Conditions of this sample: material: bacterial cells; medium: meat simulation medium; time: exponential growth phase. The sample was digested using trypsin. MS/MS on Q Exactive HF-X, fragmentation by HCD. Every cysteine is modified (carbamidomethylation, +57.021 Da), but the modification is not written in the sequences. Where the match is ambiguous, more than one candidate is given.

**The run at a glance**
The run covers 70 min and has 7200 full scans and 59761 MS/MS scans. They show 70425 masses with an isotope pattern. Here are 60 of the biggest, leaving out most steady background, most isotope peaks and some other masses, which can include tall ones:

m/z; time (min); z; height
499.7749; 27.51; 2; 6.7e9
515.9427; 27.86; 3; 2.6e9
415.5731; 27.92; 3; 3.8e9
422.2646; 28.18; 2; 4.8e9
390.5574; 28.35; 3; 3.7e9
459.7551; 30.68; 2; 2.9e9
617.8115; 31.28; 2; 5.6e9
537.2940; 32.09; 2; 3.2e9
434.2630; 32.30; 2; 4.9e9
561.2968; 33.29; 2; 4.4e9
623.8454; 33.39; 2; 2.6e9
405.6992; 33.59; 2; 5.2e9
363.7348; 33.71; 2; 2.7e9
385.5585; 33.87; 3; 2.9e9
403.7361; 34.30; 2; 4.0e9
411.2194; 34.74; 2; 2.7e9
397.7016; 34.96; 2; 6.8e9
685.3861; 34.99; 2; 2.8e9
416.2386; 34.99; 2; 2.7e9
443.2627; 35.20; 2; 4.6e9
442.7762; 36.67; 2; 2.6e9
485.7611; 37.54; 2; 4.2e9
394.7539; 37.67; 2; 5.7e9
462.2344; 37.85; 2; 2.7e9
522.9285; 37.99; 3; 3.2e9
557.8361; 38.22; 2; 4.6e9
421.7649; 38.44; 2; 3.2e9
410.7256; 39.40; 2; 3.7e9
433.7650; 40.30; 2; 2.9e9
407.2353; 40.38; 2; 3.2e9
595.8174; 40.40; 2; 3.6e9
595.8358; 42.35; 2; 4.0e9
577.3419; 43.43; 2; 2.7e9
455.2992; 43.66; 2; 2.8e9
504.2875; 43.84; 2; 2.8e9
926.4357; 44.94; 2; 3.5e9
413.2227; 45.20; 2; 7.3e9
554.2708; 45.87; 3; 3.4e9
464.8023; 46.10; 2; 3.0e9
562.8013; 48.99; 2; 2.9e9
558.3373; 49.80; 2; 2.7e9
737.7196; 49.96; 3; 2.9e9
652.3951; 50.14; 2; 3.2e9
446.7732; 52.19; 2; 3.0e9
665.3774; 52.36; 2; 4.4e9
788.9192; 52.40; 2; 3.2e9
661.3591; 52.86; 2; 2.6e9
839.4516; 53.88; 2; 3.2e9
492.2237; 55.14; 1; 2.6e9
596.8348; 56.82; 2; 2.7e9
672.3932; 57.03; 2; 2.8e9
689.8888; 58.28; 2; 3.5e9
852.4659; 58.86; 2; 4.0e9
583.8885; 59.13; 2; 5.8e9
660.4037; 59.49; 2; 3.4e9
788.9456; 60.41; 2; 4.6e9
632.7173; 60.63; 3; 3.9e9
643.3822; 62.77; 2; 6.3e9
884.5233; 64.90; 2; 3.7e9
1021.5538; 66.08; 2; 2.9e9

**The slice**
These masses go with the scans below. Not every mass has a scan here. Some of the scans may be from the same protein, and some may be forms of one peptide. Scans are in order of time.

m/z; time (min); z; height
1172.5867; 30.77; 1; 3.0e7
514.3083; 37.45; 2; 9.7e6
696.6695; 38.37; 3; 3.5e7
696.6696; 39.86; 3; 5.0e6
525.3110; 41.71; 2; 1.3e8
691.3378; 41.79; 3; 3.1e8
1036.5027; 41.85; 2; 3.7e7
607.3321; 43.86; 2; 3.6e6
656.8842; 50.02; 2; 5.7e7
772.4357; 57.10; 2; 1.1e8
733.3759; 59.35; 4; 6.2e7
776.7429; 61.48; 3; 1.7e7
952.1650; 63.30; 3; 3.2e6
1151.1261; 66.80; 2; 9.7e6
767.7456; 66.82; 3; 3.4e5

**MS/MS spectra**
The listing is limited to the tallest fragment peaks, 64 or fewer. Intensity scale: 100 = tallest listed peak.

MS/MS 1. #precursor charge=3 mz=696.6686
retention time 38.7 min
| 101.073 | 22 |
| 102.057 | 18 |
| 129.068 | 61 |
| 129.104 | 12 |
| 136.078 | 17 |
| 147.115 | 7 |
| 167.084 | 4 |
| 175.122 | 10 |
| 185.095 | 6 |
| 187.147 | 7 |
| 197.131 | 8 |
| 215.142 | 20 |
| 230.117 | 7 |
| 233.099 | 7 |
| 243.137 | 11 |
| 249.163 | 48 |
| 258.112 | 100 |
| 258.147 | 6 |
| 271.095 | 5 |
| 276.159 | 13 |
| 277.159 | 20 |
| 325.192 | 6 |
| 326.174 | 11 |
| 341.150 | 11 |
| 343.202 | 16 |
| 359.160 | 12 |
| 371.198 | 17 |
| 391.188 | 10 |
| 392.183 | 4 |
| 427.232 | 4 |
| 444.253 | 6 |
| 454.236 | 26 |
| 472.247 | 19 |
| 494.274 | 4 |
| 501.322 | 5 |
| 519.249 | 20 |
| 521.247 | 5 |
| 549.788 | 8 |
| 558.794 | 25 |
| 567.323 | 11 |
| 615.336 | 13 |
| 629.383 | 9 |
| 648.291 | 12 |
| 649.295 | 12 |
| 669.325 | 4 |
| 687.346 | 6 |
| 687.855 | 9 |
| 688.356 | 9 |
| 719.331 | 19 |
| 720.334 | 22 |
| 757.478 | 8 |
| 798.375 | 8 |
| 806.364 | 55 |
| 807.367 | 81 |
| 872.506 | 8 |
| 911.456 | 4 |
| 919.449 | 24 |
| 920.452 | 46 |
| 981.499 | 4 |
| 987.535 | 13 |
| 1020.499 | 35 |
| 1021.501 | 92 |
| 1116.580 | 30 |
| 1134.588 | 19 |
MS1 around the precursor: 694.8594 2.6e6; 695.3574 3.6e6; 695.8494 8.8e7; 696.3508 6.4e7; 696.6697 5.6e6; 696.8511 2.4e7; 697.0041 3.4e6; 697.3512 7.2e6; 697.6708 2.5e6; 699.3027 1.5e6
Peak assignments: 147.115 y1+ +K; 669.325 y6+; 798.375 y7+ +E; 911.456 y8+ +L; 720.334 y13-H2O++; 102.057 a1+; 233.099 a2+; 136.078 imm. Y
Best hit: EMLEKPNSM[Oxidation]TLENYSSAK (about even); alternatively EM[Oxidation]LEKPNSMTLENYSSAK (less likely)
These differ only in where the modification sits.
Protein: DNA-directed RNA polymerase subunit omega (rpoZ, A0A291KIU7), if the peptide is right

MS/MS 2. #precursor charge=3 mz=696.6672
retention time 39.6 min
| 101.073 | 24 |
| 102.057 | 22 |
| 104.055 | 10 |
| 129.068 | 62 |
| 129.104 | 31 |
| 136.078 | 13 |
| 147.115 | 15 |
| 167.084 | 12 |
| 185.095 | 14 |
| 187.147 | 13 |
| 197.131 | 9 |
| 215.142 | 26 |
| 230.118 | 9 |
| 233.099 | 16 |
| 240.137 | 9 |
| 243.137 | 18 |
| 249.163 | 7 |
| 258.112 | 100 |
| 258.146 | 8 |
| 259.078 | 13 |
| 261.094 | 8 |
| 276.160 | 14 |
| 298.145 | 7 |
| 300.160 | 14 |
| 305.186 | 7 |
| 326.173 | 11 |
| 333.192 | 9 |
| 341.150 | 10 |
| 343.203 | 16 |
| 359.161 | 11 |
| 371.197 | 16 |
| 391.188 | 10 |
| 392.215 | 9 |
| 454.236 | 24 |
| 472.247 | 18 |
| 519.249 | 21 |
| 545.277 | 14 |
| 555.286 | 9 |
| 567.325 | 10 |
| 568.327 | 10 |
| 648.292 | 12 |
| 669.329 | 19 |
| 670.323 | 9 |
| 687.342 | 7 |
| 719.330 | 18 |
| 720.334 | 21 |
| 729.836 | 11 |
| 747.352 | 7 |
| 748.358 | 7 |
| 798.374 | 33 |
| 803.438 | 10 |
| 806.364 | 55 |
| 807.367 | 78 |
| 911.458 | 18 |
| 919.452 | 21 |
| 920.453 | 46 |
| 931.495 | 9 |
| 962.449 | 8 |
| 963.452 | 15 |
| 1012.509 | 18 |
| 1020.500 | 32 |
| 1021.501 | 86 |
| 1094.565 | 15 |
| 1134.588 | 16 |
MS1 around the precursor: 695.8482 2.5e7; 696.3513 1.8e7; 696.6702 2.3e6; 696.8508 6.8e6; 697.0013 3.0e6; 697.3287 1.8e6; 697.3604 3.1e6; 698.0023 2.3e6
Peak assignments: 147.115 y1+ +K; 305.186 y3+ +SA; 392.215 y4+ +S; 555.286 y5+ +Y; 669.329 y6+ +N; 798.374 y7+ +E; 911.458 y8+ +L; 1012.509 y9+ +T; 261.094 b2+ +EM; 129.104 y1-H2O+; 720.334 y13-H2O++; 962.449 b17-H2O++; 102.057 a1+; 233.099 a2+; 104.055 imm. M; 136.078 imm. Y
Best hit: EMLEKPNSM[Oxidation]TLENYSSAK (more likely than not); alternatively EM[Oxidation]LEKPNSMTLENYSSAK (less likely)
These differ only in where the modification sits.
Protein: DNA-directed RNA polymerase subunit omega (rpoZ, A0A291KIU7)
Probable co-eluting peptide: GAEITISAEGADEK (2+), giving 129.068 b2+; 258.112 b3+; 276.160 y2+; 371.197 b4+; 391.188 y3+; 472.247 b5+; 519.249 y5+; 648.292 y6+; 719.330 y7+; 806.364 y8+; 919.452 y9+; 1020.500 y10+

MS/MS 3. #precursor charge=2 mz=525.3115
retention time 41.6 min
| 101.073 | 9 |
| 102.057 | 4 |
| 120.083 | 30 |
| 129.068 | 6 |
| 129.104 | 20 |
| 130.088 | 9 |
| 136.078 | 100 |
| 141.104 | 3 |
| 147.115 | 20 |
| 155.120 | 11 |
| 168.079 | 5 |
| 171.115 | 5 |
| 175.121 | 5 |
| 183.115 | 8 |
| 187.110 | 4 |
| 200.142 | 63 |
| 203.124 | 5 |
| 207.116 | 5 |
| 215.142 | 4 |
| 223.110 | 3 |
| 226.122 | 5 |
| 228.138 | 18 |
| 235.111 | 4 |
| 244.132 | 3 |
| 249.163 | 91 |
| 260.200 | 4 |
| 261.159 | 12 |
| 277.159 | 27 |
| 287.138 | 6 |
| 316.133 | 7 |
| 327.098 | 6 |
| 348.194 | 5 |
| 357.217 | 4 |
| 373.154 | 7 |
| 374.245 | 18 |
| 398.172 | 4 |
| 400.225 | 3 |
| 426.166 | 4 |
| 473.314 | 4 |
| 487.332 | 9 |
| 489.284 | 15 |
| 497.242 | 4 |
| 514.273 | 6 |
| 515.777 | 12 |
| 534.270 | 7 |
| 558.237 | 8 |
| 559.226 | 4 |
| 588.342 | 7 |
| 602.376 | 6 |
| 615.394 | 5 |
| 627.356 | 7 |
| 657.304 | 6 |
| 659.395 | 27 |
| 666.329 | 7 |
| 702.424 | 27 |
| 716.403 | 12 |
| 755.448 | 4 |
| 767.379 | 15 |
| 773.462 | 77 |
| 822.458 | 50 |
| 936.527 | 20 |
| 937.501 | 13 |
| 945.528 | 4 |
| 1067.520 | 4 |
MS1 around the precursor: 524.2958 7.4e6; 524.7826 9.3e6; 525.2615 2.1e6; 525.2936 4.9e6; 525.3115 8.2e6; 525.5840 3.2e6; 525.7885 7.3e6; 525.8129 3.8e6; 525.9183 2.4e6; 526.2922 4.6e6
Peak assignments: 147.115 y1+ +K; 260.200 y2+ +I; 374.245 y3+ +N; 487.332 y4+ +L; 615.394 y5+ +Q; 702.424 y6+ +S; 773.462 y7+ +A; 936.527 y8+ +Y; 277.159 b2+ +LY; 348.194 b3+ +A; 129.104 y1-H2O+; 130.088 y1-NH3+; 357.217 y3-NH3+; 755.448 y7-H2O+; 249.163 a2+; 200.142 int. LN-CO; 207.116 int. YA-CO; 228.138 int. LN; 235.111 int. YA; 287.138 int. ASQ; 400.225 int. ASQL; 101.073 imm. Q; 136.078 imm. Y
Best hit: LYASQLNIK (almost certain)
Protein: Cof-type HAD-IIB family hydrolase (BTBSAS_90003, A0A1D2LPH8)

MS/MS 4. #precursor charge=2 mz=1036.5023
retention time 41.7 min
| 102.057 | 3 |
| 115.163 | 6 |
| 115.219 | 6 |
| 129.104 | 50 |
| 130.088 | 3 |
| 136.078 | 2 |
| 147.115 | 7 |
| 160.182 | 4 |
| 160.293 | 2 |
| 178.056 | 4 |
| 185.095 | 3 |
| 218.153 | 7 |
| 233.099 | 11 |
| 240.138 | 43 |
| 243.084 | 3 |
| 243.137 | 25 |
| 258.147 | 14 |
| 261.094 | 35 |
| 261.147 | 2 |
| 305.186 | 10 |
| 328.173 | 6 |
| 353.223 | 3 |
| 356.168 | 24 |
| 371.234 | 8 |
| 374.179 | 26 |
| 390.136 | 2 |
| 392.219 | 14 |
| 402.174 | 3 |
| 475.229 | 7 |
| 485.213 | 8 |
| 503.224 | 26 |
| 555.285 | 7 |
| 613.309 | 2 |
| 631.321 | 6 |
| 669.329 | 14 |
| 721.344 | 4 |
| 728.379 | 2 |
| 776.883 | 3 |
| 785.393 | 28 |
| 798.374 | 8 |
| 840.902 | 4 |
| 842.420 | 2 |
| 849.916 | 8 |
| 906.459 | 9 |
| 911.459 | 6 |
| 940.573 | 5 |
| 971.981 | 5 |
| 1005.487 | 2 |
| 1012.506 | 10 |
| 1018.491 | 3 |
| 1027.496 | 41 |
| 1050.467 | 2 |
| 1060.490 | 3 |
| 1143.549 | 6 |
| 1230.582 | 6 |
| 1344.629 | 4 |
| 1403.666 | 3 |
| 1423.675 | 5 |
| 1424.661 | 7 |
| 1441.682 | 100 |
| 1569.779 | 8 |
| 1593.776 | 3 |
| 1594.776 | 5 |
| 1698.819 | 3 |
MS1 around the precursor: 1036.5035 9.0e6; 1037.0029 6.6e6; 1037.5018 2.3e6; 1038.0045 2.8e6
Peak assignments: 147.115 y1+ +K; 218.153 y2+ +A; 305.186 y3+ +S; 392.219 y4+ +S; 555.285 y5+ +Y; 669.329 y6+ +N; 798.374 y7+ +E; 911.459 y8+ +L; 1012.506 y9+ +T; 1143.549 y10+ +M; 1230.582 y11+ +S; 1344.629 y12+ +N; 1441.682 y13+ +P; 721.344 y13++; 1569.779 y14+ +K; 785.393 y14++; 1698.819 y15+ +E; 849.916 y15++; 906.459 y16++ +L; 971.981 y17++ +M; 261.094 b2+ +EM; 374.179 b3+ +L; 503.224 b4+ +E; 631.321 b5+ +K; 728.379 b6+ +P; 842.420 b7+ +N; 1060.490 b9+ +SM; 1403.666 b12+ +TLE; 129.104 y1-H2O+; 130.088 y1-NH3+; 1423.675 y13-H2O+; 1424.661 y13-NH3+; 776.883 y14-NH3++; 840.902 y15-H2O++; 243.084 b2-H2O+; 356.168 b3-H2O+; 485.213 b4-H2O+; 613.309 b5-H2O+; 102.057 a1+; 233.099 a2+; 475.229 a4+; 1027.496 parent-H2O++; 240.138 int. EK-H2O; 243.137 int. LE; 258.147 int. EK; 353.223 int. LEK-H2O; 371.234 int. LEK; 136.078 imm. Y
Best hit: EMLEKPNSMTLENYSSAK (almost certain)
Protein: DNA-directed RNA polymerase subunit omega (rpoZ, A0A291KIU7)

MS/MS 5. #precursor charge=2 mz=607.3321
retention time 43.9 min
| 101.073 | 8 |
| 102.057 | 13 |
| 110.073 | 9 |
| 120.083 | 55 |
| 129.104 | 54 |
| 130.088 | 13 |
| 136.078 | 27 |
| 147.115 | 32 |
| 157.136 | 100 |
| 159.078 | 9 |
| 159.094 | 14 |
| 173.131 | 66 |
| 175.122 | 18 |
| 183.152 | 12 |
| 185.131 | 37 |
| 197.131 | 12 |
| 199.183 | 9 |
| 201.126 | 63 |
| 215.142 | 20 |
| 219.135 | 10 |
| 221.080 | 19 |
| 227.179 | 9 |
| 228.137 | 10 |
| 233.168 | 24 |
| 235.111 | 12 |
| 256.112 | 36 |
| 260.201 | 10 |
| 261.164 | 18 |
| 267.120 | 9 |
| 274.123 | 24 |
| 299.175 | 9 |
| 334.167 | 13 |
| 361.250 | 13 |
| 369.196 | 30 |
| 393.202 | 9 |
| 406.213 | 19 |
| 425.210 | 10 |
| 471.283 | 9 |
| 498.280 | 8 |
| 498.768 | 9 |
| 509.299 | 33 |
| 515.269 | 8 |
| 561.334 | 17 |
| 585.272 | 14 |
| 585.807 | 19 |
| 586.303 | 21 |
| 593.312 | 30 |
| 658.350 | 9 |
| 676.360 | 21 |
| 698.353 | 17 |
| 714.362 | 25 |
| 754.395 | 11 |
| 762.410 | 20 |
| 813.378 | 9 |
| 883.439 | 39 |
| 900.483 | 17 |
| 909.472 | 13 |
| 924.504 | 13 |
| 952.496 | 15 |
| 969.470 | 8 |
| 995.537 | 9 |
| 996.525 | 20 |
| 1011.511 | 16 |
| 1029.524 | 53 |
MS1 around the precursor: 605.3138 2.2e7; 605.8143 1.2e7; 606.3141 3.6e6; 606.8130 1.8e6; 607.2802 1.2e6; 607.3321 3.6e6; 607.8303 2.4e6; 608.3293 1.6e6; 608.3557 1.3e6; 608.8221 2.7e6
Peak assignments: 147.115 y1+ +K; 260.201 y2+ +L; 361.250 y3+ +T; 561.334 y5+ +AE; 676.360 y6+ +D; 900.483 y8+ +E[Dehydrated]I; 1029.524 y9+ +E; 515.269 y9++; 185.131 b2+ +AL; 425.210 b4+ +EE[Dehydrated]; 129.104 y1-H2O+; 130.088 y1-NH3+; 658.350 y6-H2O+; 1011.511 y9-H2O+; 157.136 a2+; 102.057 imm. E
Best hit: ALEE[Dehydrated]IDAETLK (more likely than not); alternatively ALE[Dehydrated]EIDAETLK (less likely)
These differ only in where the modification sits.
Protein: DNA-directed RNA polymerase subunit omega (rpoZ, A0A291KIU7)

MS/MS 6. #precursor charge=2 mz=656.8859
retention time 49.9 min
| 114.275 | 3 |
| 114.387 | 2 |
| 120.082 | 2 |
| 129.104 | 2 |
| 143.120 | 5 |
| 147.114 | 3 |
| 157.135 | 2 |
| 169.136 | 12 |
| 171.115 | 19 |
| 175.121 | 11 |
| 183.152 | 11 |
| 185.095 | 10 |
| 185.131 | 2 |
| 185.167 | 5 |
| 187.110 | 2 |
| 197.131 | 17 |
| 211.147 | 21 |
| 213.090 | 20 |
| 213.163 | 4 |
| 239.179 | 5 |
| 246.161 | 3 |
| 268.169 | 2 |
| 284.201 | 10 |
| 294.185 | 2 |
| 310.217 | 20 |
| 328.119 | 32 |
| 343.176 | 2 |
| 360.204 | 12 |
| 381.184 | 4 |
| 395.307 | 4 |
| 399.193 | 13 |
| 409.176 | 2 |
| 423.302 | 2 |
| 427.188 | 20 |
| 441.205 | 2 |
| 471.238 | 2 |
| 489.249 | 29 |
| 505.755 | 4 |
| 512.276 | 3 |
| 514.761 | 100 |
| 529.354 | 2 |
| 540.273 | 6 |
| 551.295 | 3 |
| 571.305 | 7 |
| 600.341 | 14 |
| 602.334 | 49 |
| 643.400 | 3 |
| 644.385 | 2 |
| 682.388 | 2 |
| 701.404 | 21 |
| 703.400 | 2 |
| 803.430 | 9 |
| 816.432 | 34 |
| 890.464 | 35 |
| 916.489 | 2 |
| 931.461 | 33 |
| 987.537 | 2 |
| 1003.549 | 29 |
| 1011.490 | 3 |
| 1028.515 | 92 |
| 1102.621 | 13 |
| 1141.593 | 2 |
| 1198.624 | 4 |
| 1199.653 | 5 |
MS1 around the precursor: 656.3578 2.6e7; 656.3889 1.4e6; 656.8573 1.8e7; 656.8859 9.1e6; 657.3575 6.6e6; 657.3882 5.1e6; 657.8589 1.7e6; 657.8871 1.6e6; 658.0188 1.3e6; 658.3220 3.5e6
Peak assignments: 175.121 y1+ +R; 529.354 y5+; 643.400 y6+ +N; 803.430 y7+ +C; 890.464 y8+ +S; 1003.549 y9+ +I; 1102.621 y10+ +V; 600.341 y11++ +P; 211.147 b2+ +LP; 310.217 b3+ +V; 423.302 b4+ +I; 183.152 a2+; 395.307 a4+
Best hit: LPVISCNGALIR (almost certain)
Protein: Cof-type HAD-IIB family hydrolase (BTBSAS_90003, A0A1D2LPH8)
Probable co-eluting peptide: LGLPDDVIENAR (2+), giving 171.115 b2+; 246.161 y2+; 284.201 b3+; 360.204 y3+; 489.249 y4+; 602.334 y5+; 701.404 y6+; 816.432 y7+; 931.461 y8+; 1028.515 y9+; 1141.593 y10+; 1198.624 y11+

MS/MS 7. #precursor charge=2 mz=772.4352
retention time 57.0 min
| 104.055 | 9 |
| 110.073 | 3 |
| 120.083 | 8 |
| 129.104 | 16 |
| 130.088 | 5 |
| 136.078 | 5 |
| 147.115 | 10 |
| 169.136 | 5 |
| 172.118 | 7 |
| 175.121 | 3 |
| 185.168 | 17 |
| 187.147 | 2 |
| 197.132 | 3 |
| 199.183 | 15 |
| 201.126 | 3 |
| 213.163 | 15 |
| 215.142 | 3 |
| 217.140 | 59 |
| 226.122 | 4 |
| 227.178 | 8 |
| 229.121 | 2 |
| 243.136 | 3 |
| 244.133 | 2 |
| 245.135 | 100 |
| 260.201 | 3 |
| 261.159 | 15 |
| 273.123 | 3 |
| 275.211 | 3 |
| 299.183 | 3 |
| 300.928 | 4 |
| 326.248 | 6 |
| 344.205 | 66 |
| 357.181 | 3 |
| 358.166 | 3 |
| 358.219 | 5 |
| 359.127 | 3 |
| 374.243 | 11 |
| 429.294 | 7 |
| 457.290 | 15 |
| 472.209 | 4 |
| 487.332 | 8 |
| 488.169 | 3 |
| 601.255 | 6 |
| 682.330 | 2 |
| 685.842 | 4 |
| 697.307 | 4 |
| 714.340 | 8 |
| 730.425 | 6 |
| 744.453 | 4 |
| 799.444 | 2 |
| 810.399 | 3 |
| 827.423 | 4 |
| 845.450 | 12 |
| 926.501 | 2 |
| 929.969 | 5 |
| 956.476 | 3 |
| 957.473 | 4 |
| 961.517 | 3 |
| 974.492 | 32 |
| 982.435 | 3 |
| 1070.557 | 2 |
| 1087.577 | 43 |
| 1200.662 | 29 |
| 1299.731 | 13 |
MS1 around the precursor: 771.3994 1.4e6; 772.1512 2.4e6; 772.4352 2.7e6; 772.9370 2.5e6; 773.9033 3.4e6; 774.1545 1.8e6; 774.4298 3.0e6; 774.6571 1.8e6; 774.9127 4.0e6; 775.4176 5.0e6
Peak assignments: 147.115 y1+ +K; 261.159 y2+ +N; 374.243 y3+ +L; 487.332 y4+ +L; 730.425 y6+ +NE; 845.450 y7+ +D; 974.492 y8+ +E; 1087.577 y9+ +I; 1200.662 y10+ +I; 1299.731 y11+ +V; 245.135 b2+ +ML; 344.205 b3+ +V; 457.290 b4+ +I; 129.104 y1-H2O+; 130.088 y1-NH3+; 244.133 y2-NH3+; 956.476 y8-H2O+; 957.473 y8-NH3+; 1070.557 y9-NH3+; 217.140 a2+; 429.294 a4+; 185.168 int. LV-CO; 199.183 int. II-CO; 213.163 int. LV; 215.142 int. IE-CO; 227.178 int. II; 243.136 int. IE; 326.248 int. LVI; 357.181 int. NEL; 358.166 int. IED; 359.127 int. EDN; 472.209 int. IEDN; 488.169 int. EDNE; 104.055 imm. M
Best hit: MLVIIEDNELLNK (almost certain)
Protein: Cof-type HAD-IIB family hydrolase (BTBSAS_90003, A0A1D2LPH8)

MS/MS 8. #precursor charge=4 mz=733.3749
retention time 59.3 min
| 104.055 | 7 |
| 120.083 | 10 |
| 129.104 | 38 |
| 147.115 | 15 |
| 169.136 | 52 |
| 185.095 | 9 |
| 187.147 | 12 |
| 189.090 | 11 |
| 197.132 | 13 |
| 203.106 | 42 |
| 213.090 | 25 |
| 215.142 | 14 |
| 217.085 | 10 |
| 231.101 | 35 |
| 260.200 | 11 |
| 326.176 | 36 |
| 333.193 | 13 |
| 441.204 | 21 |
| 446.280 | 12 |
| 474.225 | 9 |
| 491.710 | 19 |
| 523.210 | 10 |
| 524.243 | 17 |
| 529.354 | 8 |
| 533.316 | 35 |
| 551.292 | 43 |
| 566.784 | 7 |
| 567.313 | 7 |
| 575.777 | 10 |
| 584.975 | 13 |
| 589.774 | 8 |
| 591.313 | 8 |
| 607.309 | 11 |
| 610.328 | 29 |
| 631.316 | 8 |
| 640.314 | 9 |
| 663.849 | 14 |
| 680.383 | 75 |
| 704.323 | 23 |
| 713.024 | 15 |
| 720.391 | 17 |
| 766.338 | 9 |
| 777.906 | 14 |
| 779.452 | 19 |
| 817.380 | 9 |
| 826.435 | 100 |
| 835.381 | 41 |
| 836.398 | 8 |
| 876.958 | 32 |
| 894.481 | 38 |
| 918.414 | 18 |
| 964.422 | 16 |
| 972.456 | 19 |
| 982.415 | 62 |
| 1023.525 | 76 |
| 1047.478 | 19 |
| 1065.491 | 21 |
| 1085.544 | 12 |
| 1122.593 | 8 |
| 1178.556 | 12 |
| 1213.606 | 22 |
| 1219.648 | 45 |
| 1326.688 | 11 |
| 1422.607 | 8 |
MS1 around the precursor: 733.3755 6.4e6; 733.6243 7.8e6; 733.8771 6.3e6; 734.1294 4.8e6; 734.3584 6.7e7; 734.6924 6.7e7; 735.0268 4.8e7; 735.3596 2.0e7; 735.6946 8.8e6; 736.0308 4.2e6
Peak assignments: 147.115 y1+ +K; 260.200 y2+ +L; 972.456 y8+; 1085.544 y9+ +L; 1213.606 y11+ +GA; 607.309 y11++; 1326.688 y12+ +L; 663.849 y12++; 720.391 y13++ +I; 777.906 y14++ +D; 826.435 y15++ +P; 551.292 y15+++; 876.958 y16++ +T; 584.975 y16+++; 231.101 b2+ +TE; 704.323 b6+; 1065.491 b9+ +PYT; 640.314 b11++ +IT; 129.104 y1-H2O+; 817.380 y7-H2O+; 1219.648 y22-H2O++; 213.090 b2-H2O+; 1047.478 b9-H2O+; 524.243 b9-H2O++; 631.316 b11-H2O++; 203.106 a2+; 187.147 int. TI-CO; 197.132 int. TI-H2O; 215.142 int. TI; 326.176 int. PDI; 474.225 int. DEKT; 104.055 imm. M
Best hit: TEDEKTPYTITPDILGALHEDEAMLK (almost certain)
Protein: Cof-type HAD-IIB family hydrolase (BTBSAS_90003, A0A1D2LPH8)

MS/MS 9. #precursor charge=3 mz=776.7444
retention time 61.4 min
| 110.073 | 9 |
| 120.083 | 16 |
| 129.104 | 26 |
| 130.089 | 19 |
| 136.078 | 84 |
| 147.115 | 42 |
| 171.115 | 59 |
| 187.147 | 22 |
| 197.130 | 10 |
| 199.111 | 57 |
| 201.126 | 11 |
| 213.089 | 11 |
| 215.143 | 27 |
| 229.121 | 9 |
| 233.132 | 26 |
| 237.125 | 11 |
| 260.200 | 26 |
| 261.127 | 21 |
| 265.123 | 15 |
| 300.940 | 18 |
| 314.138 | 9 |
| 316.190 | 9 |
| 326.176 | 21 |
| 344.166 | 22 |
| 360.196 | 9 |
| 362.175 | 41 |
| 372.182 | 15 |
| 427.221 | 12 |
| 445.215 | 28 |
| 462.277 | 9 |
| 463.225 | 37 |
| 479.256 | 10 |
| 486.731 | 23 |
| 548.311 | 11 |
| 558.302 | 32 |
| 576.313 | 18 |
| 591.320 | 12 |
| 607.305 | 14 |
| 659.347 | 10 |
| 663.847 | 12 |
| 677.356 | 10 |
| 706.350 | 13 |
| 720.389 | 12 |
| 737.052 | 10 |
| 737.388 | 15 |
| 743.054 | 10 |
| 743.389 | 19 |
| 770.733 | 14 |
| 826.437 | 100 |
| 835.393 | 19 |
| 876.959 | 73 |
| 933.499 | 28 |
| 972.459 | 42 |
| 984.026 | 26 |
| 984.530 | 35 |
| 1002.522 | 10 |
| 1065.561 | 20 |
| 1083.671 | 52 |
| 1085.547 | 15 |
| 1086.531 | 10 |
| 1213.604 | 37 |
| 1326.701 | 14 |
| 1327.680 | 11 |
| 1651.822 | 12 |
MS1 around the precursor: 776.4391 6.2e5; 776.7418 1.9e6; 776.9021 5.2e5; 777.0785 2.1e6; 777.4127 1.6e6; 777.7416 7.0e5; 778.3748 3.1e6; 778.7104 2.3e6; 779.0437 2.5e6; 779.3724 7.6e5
Against scan 8, this peptide measures about 602.26 Da lighter. The peaks in common include scan 8's y9+, y11+, y11++, y12+, y12++, y13++, y15++ and y16++. Shifted by that mass: scan 8's b9+ to 463.225 (b4+ here).
Peak assignments: 147.115 y1+ +K; 260.200 y2+ +L; 462.277 y4+ +AM; 591.320 y5+ +E; 706.350 y6+ +D; 835.393 y7+ +E; 972.459 y8+ +H; 486.731 y8++; 1085.547 y9+ +L; 1213.604 y11+ +GA; 607.305 y11++; 1326.701 y12+ +L; 663.847 y12++; 720.389 y13++ +I; 1651.822 y15+ +PD; 826.437 y15++; 876.959 y16++ +T; 933.499 y17++ +I; 984.026 y18++ +T; 1065.561 y19++ +Y; 743.054 y20+++ +P; 199.111 b2+ +TP; 362.175 b3+ +Y; 463.225 b4+ +T; 576.313 b5+ +I; 677.356 b6+ +T; 1002.522 b9+ +PDI; 129.104 y1-H2O+; 130.089 y1-NH3+; 344.166 b3-H2O+; 445.215 b4-H2O+; 558.302 b5-H2O+; 659.347 b6-H2O+; 984.530 b9-H2O+; 171.115 a2+; 548.311 a5+; 770.733 parent-H2O+++; 187.147 int. TI-CO; 197.130 int. TI-H2O; 201.126 int. DI-CO; 213.089 int. PD; 215.143 int. TI; 229.121 int. DI; 233.132 int. PY-CO; 237.125 int. YT-CO; 261.127 int. PY; 265.123 int. YT; 314.138 int. TPD; 316.190 int. TIT; 326.176 int. PDI; 427.221 int. ITPD; 479.256 int. YTIT; 110.073 imm. H; 136.078 imm. Y; 743.389 y20+++ 13C
Best hit: TPYTITPDILGALHEDEAMLK (almost certain)
Protein: Cof-type HAD-IIB family hydrolase (BTBSAS_90003, A0A1D2LPH8)

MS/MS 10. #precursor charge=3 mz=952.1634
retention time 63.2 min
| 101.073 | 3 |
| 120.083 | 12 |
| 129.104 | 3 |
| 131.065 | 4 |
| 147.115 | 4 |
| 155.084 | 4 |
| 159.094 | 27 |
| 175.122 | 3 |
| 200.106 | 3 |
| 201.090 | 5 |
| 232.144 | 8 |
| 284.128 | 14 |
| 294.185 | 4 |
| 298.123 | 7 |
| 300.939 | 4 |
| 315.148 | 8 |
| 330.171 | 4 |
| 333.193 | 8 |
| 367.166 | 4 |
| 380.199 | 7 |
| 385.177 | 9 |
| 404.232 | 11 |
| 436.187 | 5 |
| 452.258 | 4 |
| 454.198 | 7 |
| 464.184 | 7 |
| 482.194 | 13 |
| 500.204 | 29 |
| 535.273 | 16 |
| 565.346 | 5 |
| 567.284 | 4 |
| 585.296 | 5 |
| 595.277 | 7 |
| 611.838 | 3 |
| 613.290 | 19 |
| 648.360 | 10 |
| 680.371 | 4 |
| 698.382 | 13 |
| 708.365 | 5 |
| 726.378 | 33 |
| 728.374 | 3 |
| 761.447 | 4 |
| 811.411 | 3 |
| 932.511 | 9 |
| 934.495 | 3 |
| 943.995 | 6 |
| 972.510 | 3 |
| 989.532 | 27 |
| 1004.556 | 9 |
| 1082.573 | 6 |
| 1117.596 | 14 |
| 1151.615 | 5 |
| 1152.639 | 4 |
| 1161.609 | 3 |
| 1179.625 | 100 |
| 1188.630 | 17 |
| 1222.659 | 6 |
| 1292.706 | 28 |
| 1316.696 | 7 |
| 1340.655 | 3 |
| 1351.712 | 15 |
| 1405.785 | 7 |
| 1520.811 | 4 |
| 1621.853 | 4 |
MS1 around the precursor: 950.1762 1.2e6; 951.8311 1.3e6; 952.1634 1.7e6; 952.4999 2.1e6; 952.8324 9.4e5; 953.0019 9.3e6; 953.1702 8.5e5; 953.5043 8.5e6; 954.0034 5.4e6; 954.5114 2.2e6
Peak assignments: 175.122 y1+ +R; 232.144 y2+ +G; 333.193 y3+ +T; 404.232 y4+ +A; 535.273 y5+ +M; 648.360 y6+ +I; 761.447 y7+ +L; 932.511 y9+ +GN; 989.532 y10+ +G; 1117.596 y11+ +Q; 1188.630 y12+ +A; 1316.696 y13+ +Q; 380.199 b3+ +ELH; 1004.556 b9+; 1222.659 b11+ +FA; 611.838 b11++; 1351.712 b12+ +E; 972.510 y10-NH3+; 101.073 imm. Q; 120.083 imm. F; 159.094 imm. W
Best hit: ELHPITLEAFAEWQAQGGNLIMATGR via the M+1 peak (almost certain)
Protein: Cof-type HAD-IIB family hydrolase (BTBSAS_90003, A0A1D2LPH8)

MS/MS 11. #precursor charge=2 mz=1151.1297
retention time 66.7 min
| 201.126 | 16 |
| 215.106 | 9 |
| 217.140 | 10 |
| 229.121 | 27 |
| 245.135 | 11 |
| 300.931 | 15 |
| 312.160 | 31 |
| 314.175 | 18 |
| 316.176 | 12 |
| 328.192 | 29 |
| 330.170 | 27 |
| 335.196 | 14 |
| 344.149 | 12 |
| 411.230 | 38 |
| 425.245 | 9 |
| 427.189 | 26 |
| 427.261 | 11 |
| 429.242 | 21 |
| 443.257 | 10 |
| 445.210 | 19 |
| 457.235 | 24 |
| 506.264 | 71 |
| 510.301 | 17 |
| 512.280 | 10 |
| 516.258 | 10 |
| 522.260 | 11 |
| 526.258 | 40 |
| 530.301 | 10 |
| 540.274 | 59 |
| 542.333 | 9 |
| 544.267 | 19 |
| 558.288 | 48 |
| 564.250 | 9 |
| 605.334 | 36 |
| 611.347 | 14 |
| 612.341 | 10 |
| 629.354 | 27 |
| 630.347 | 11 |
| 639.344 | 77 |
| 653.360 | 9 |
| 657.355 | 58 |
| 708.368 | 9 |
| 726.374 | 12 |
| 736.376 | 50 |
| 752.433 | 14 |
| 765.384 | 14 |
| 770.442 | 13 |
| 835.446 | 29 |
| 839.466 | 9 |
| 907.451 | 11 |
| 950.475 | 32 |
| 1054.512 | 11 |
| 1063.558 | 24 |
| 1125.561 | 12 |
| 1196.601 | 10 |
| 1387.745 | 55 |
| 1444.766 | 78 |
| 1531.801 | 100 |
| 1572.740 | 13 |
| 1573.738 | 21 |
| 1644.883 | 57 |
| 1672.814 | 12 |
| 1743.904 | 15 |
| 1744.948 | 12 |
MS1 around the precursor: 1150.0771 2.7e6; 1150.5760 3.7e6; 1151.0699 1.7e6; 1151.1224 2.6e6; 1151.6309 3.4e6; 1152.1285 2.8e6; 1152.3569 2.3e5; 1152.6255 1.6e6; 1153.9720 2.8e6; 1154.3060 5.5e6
Peak assignments: 335.196 y3+ +STK; 506.264 y5+ +GN; 605.334 y6+ +V; 736.376 y7+ +M; 835.446 y8+ +V; 950.475 y9+ +D; 1063.558 y10+ +L; 1387.745 y13+ +PNL; 1444.766 y14+ +G; 1531.801 y15+ +S; 1644.883 y16+ +I; 229.121 b2+ +LD; 328.192 b3+ +V; 457.235 b4+ +E; 558.288 b5+ +T; 657.355 b6+ +V; 770.442 b7+ +I; 540.274 b5-H2O+; 639.344 b6-H2O+; 752.433 b7-H2O+; 839.466 b8-H2O+; 201.126 a2+; 429.242 a4+; 215.106 int. DV; 312.160 int. VET-H2O; 330.170 int. VET; 344.149 int. DVE; 443.257 int. ETVI
Best hit: LDVETVISGPNLLDVMVGNSTK (highly likely)
Protein: Cof-type HAD-IIB family hydrolase (BTBSAS_90003, A0A1D2LPH8)

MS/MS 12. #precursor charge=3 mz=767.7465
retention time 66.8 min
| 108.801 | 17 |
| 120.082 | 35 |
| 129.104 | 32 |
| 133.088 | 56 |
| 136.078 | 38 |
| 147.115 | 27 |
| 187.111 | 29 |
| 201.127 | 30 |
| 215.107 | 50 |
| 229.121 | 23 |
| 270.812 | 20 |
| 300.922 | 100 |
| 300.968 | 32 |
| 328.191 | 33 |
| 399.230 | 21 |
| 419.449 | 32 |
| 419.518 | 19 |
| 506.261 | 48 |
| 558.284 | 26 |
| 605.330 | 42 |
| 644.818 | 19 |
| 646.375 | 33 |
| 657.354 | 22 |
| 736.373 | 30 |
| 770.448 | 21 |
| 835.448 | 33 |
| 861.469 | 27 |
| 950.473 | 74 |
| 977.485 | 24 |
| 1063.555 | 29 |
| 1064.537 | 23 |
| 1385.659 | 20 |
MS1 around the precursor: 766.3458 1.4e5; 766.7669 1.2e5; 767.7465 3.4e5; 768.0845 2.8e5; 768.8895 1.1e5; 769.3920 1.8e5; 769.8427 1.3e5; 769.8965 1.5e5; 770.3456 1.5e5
The same neutral mass as scan 11, at another charge and at about the same time. The peaks in common include scan 11's b5+, b6+, y5+, y6+, y7+, y8+, y9+ and y10+.
Peak assignments: 147.115 y1+ +K; 506.261 y5+; 605.330 y6+ +V; 736.373 y7+ +M; 835.448 y8+ +V; 950.473 y9+ +D; 1063.555 y10+ +L; 229.121 b2+ +LD; 328.191 b3+ +V; 558.284 b5+ +ET; 657.354 b6+ +V; 129.104 y1-H2O+; 201.127 a2+
Best hit: LDVETVISGPNLLDVMVGNSTK (almost certain)
Protein: Cof-type HAD-IIB family hydrolase (BTBSAS_90003, A0A1D2LPH8)

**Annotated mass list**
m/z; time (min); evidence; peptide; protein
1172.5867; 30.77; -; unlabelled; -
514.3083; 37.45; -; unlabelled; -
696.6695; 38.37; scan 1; EMLEKPNSM[Oxidation]TLENYSSAK (uncertain); rpoZ, if the peptide is right
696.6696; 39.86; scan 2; EMLEKPNSM[Oxidation]TLENYSSAK (site uncertain); rpoZ
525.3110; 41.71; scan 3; LYASQLNIK; Cof-type HAD-IIB family hydrolase (A0A1D2LPH8)
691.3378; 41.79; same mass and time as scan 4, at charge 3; EMLEKPNSMTLENYSSAK; rpoZ
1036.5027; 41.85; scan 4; EMLEKPNSMTLENYSSAK; rpoZ
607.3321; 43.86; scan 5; ALEE[Dehydrated]IDAETLK (site uncertain); rpoZ
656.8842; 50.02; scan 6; LPVISCNGALIR; Cof-type HAD-IIB family hydrolase (A0A1D2LPH8)
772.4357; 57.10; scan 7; MLVIIEDNELLNK; Cof-type HAD-IIB family hydrolase (A0A1D2LPH8)
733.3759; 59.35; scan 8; TEDEKTPYTITPDILGALHEDEAMLK; Cof-type HAD-IIB family hydrolase (A0A1D2LPH8)
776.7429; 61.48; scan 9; TPYTITPDILGALHEDEAMLK; Cof-type HAD-IIB family hydrolase (A0A1D2LPH8)
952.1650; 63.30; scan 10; ELHPITLEAFAEWQAQGGNLIMATGR via the M+1 peak; Cof-type HAD-IIB family hydrolase (A0A1D2LPH8)
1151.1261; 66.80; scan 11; LDVETVISGPNLLDVMVGNSTK; Cof-type HAD-IIB family hydrolase (A0A1D2LPH8)
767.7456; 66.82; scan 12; LDVETVISGPNLLDVMVGNSTK; Cof-type HAD-IIB family hydrolase (A0A1D2LPH8)

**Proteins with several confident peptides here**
- Scans 2, 4 and 5: 2 peptides of DNA-directed RNA polymerase subunit omega (rpoZ, A0A291KIU7). These scans cover residues 30-47 and 52-62 of its 71 residues. Scan 1 may belong here too.
- Scans 3, 6, 7, 8, 9, 10, 11 and 12: 7 peptides of Cof-type HAD-IIB family hydrolase (BTBSAS_90003, A0A1D2LPH8). These scans cover residues 23-48, 55-75, 136-174 and 182-203 of its 277 residues.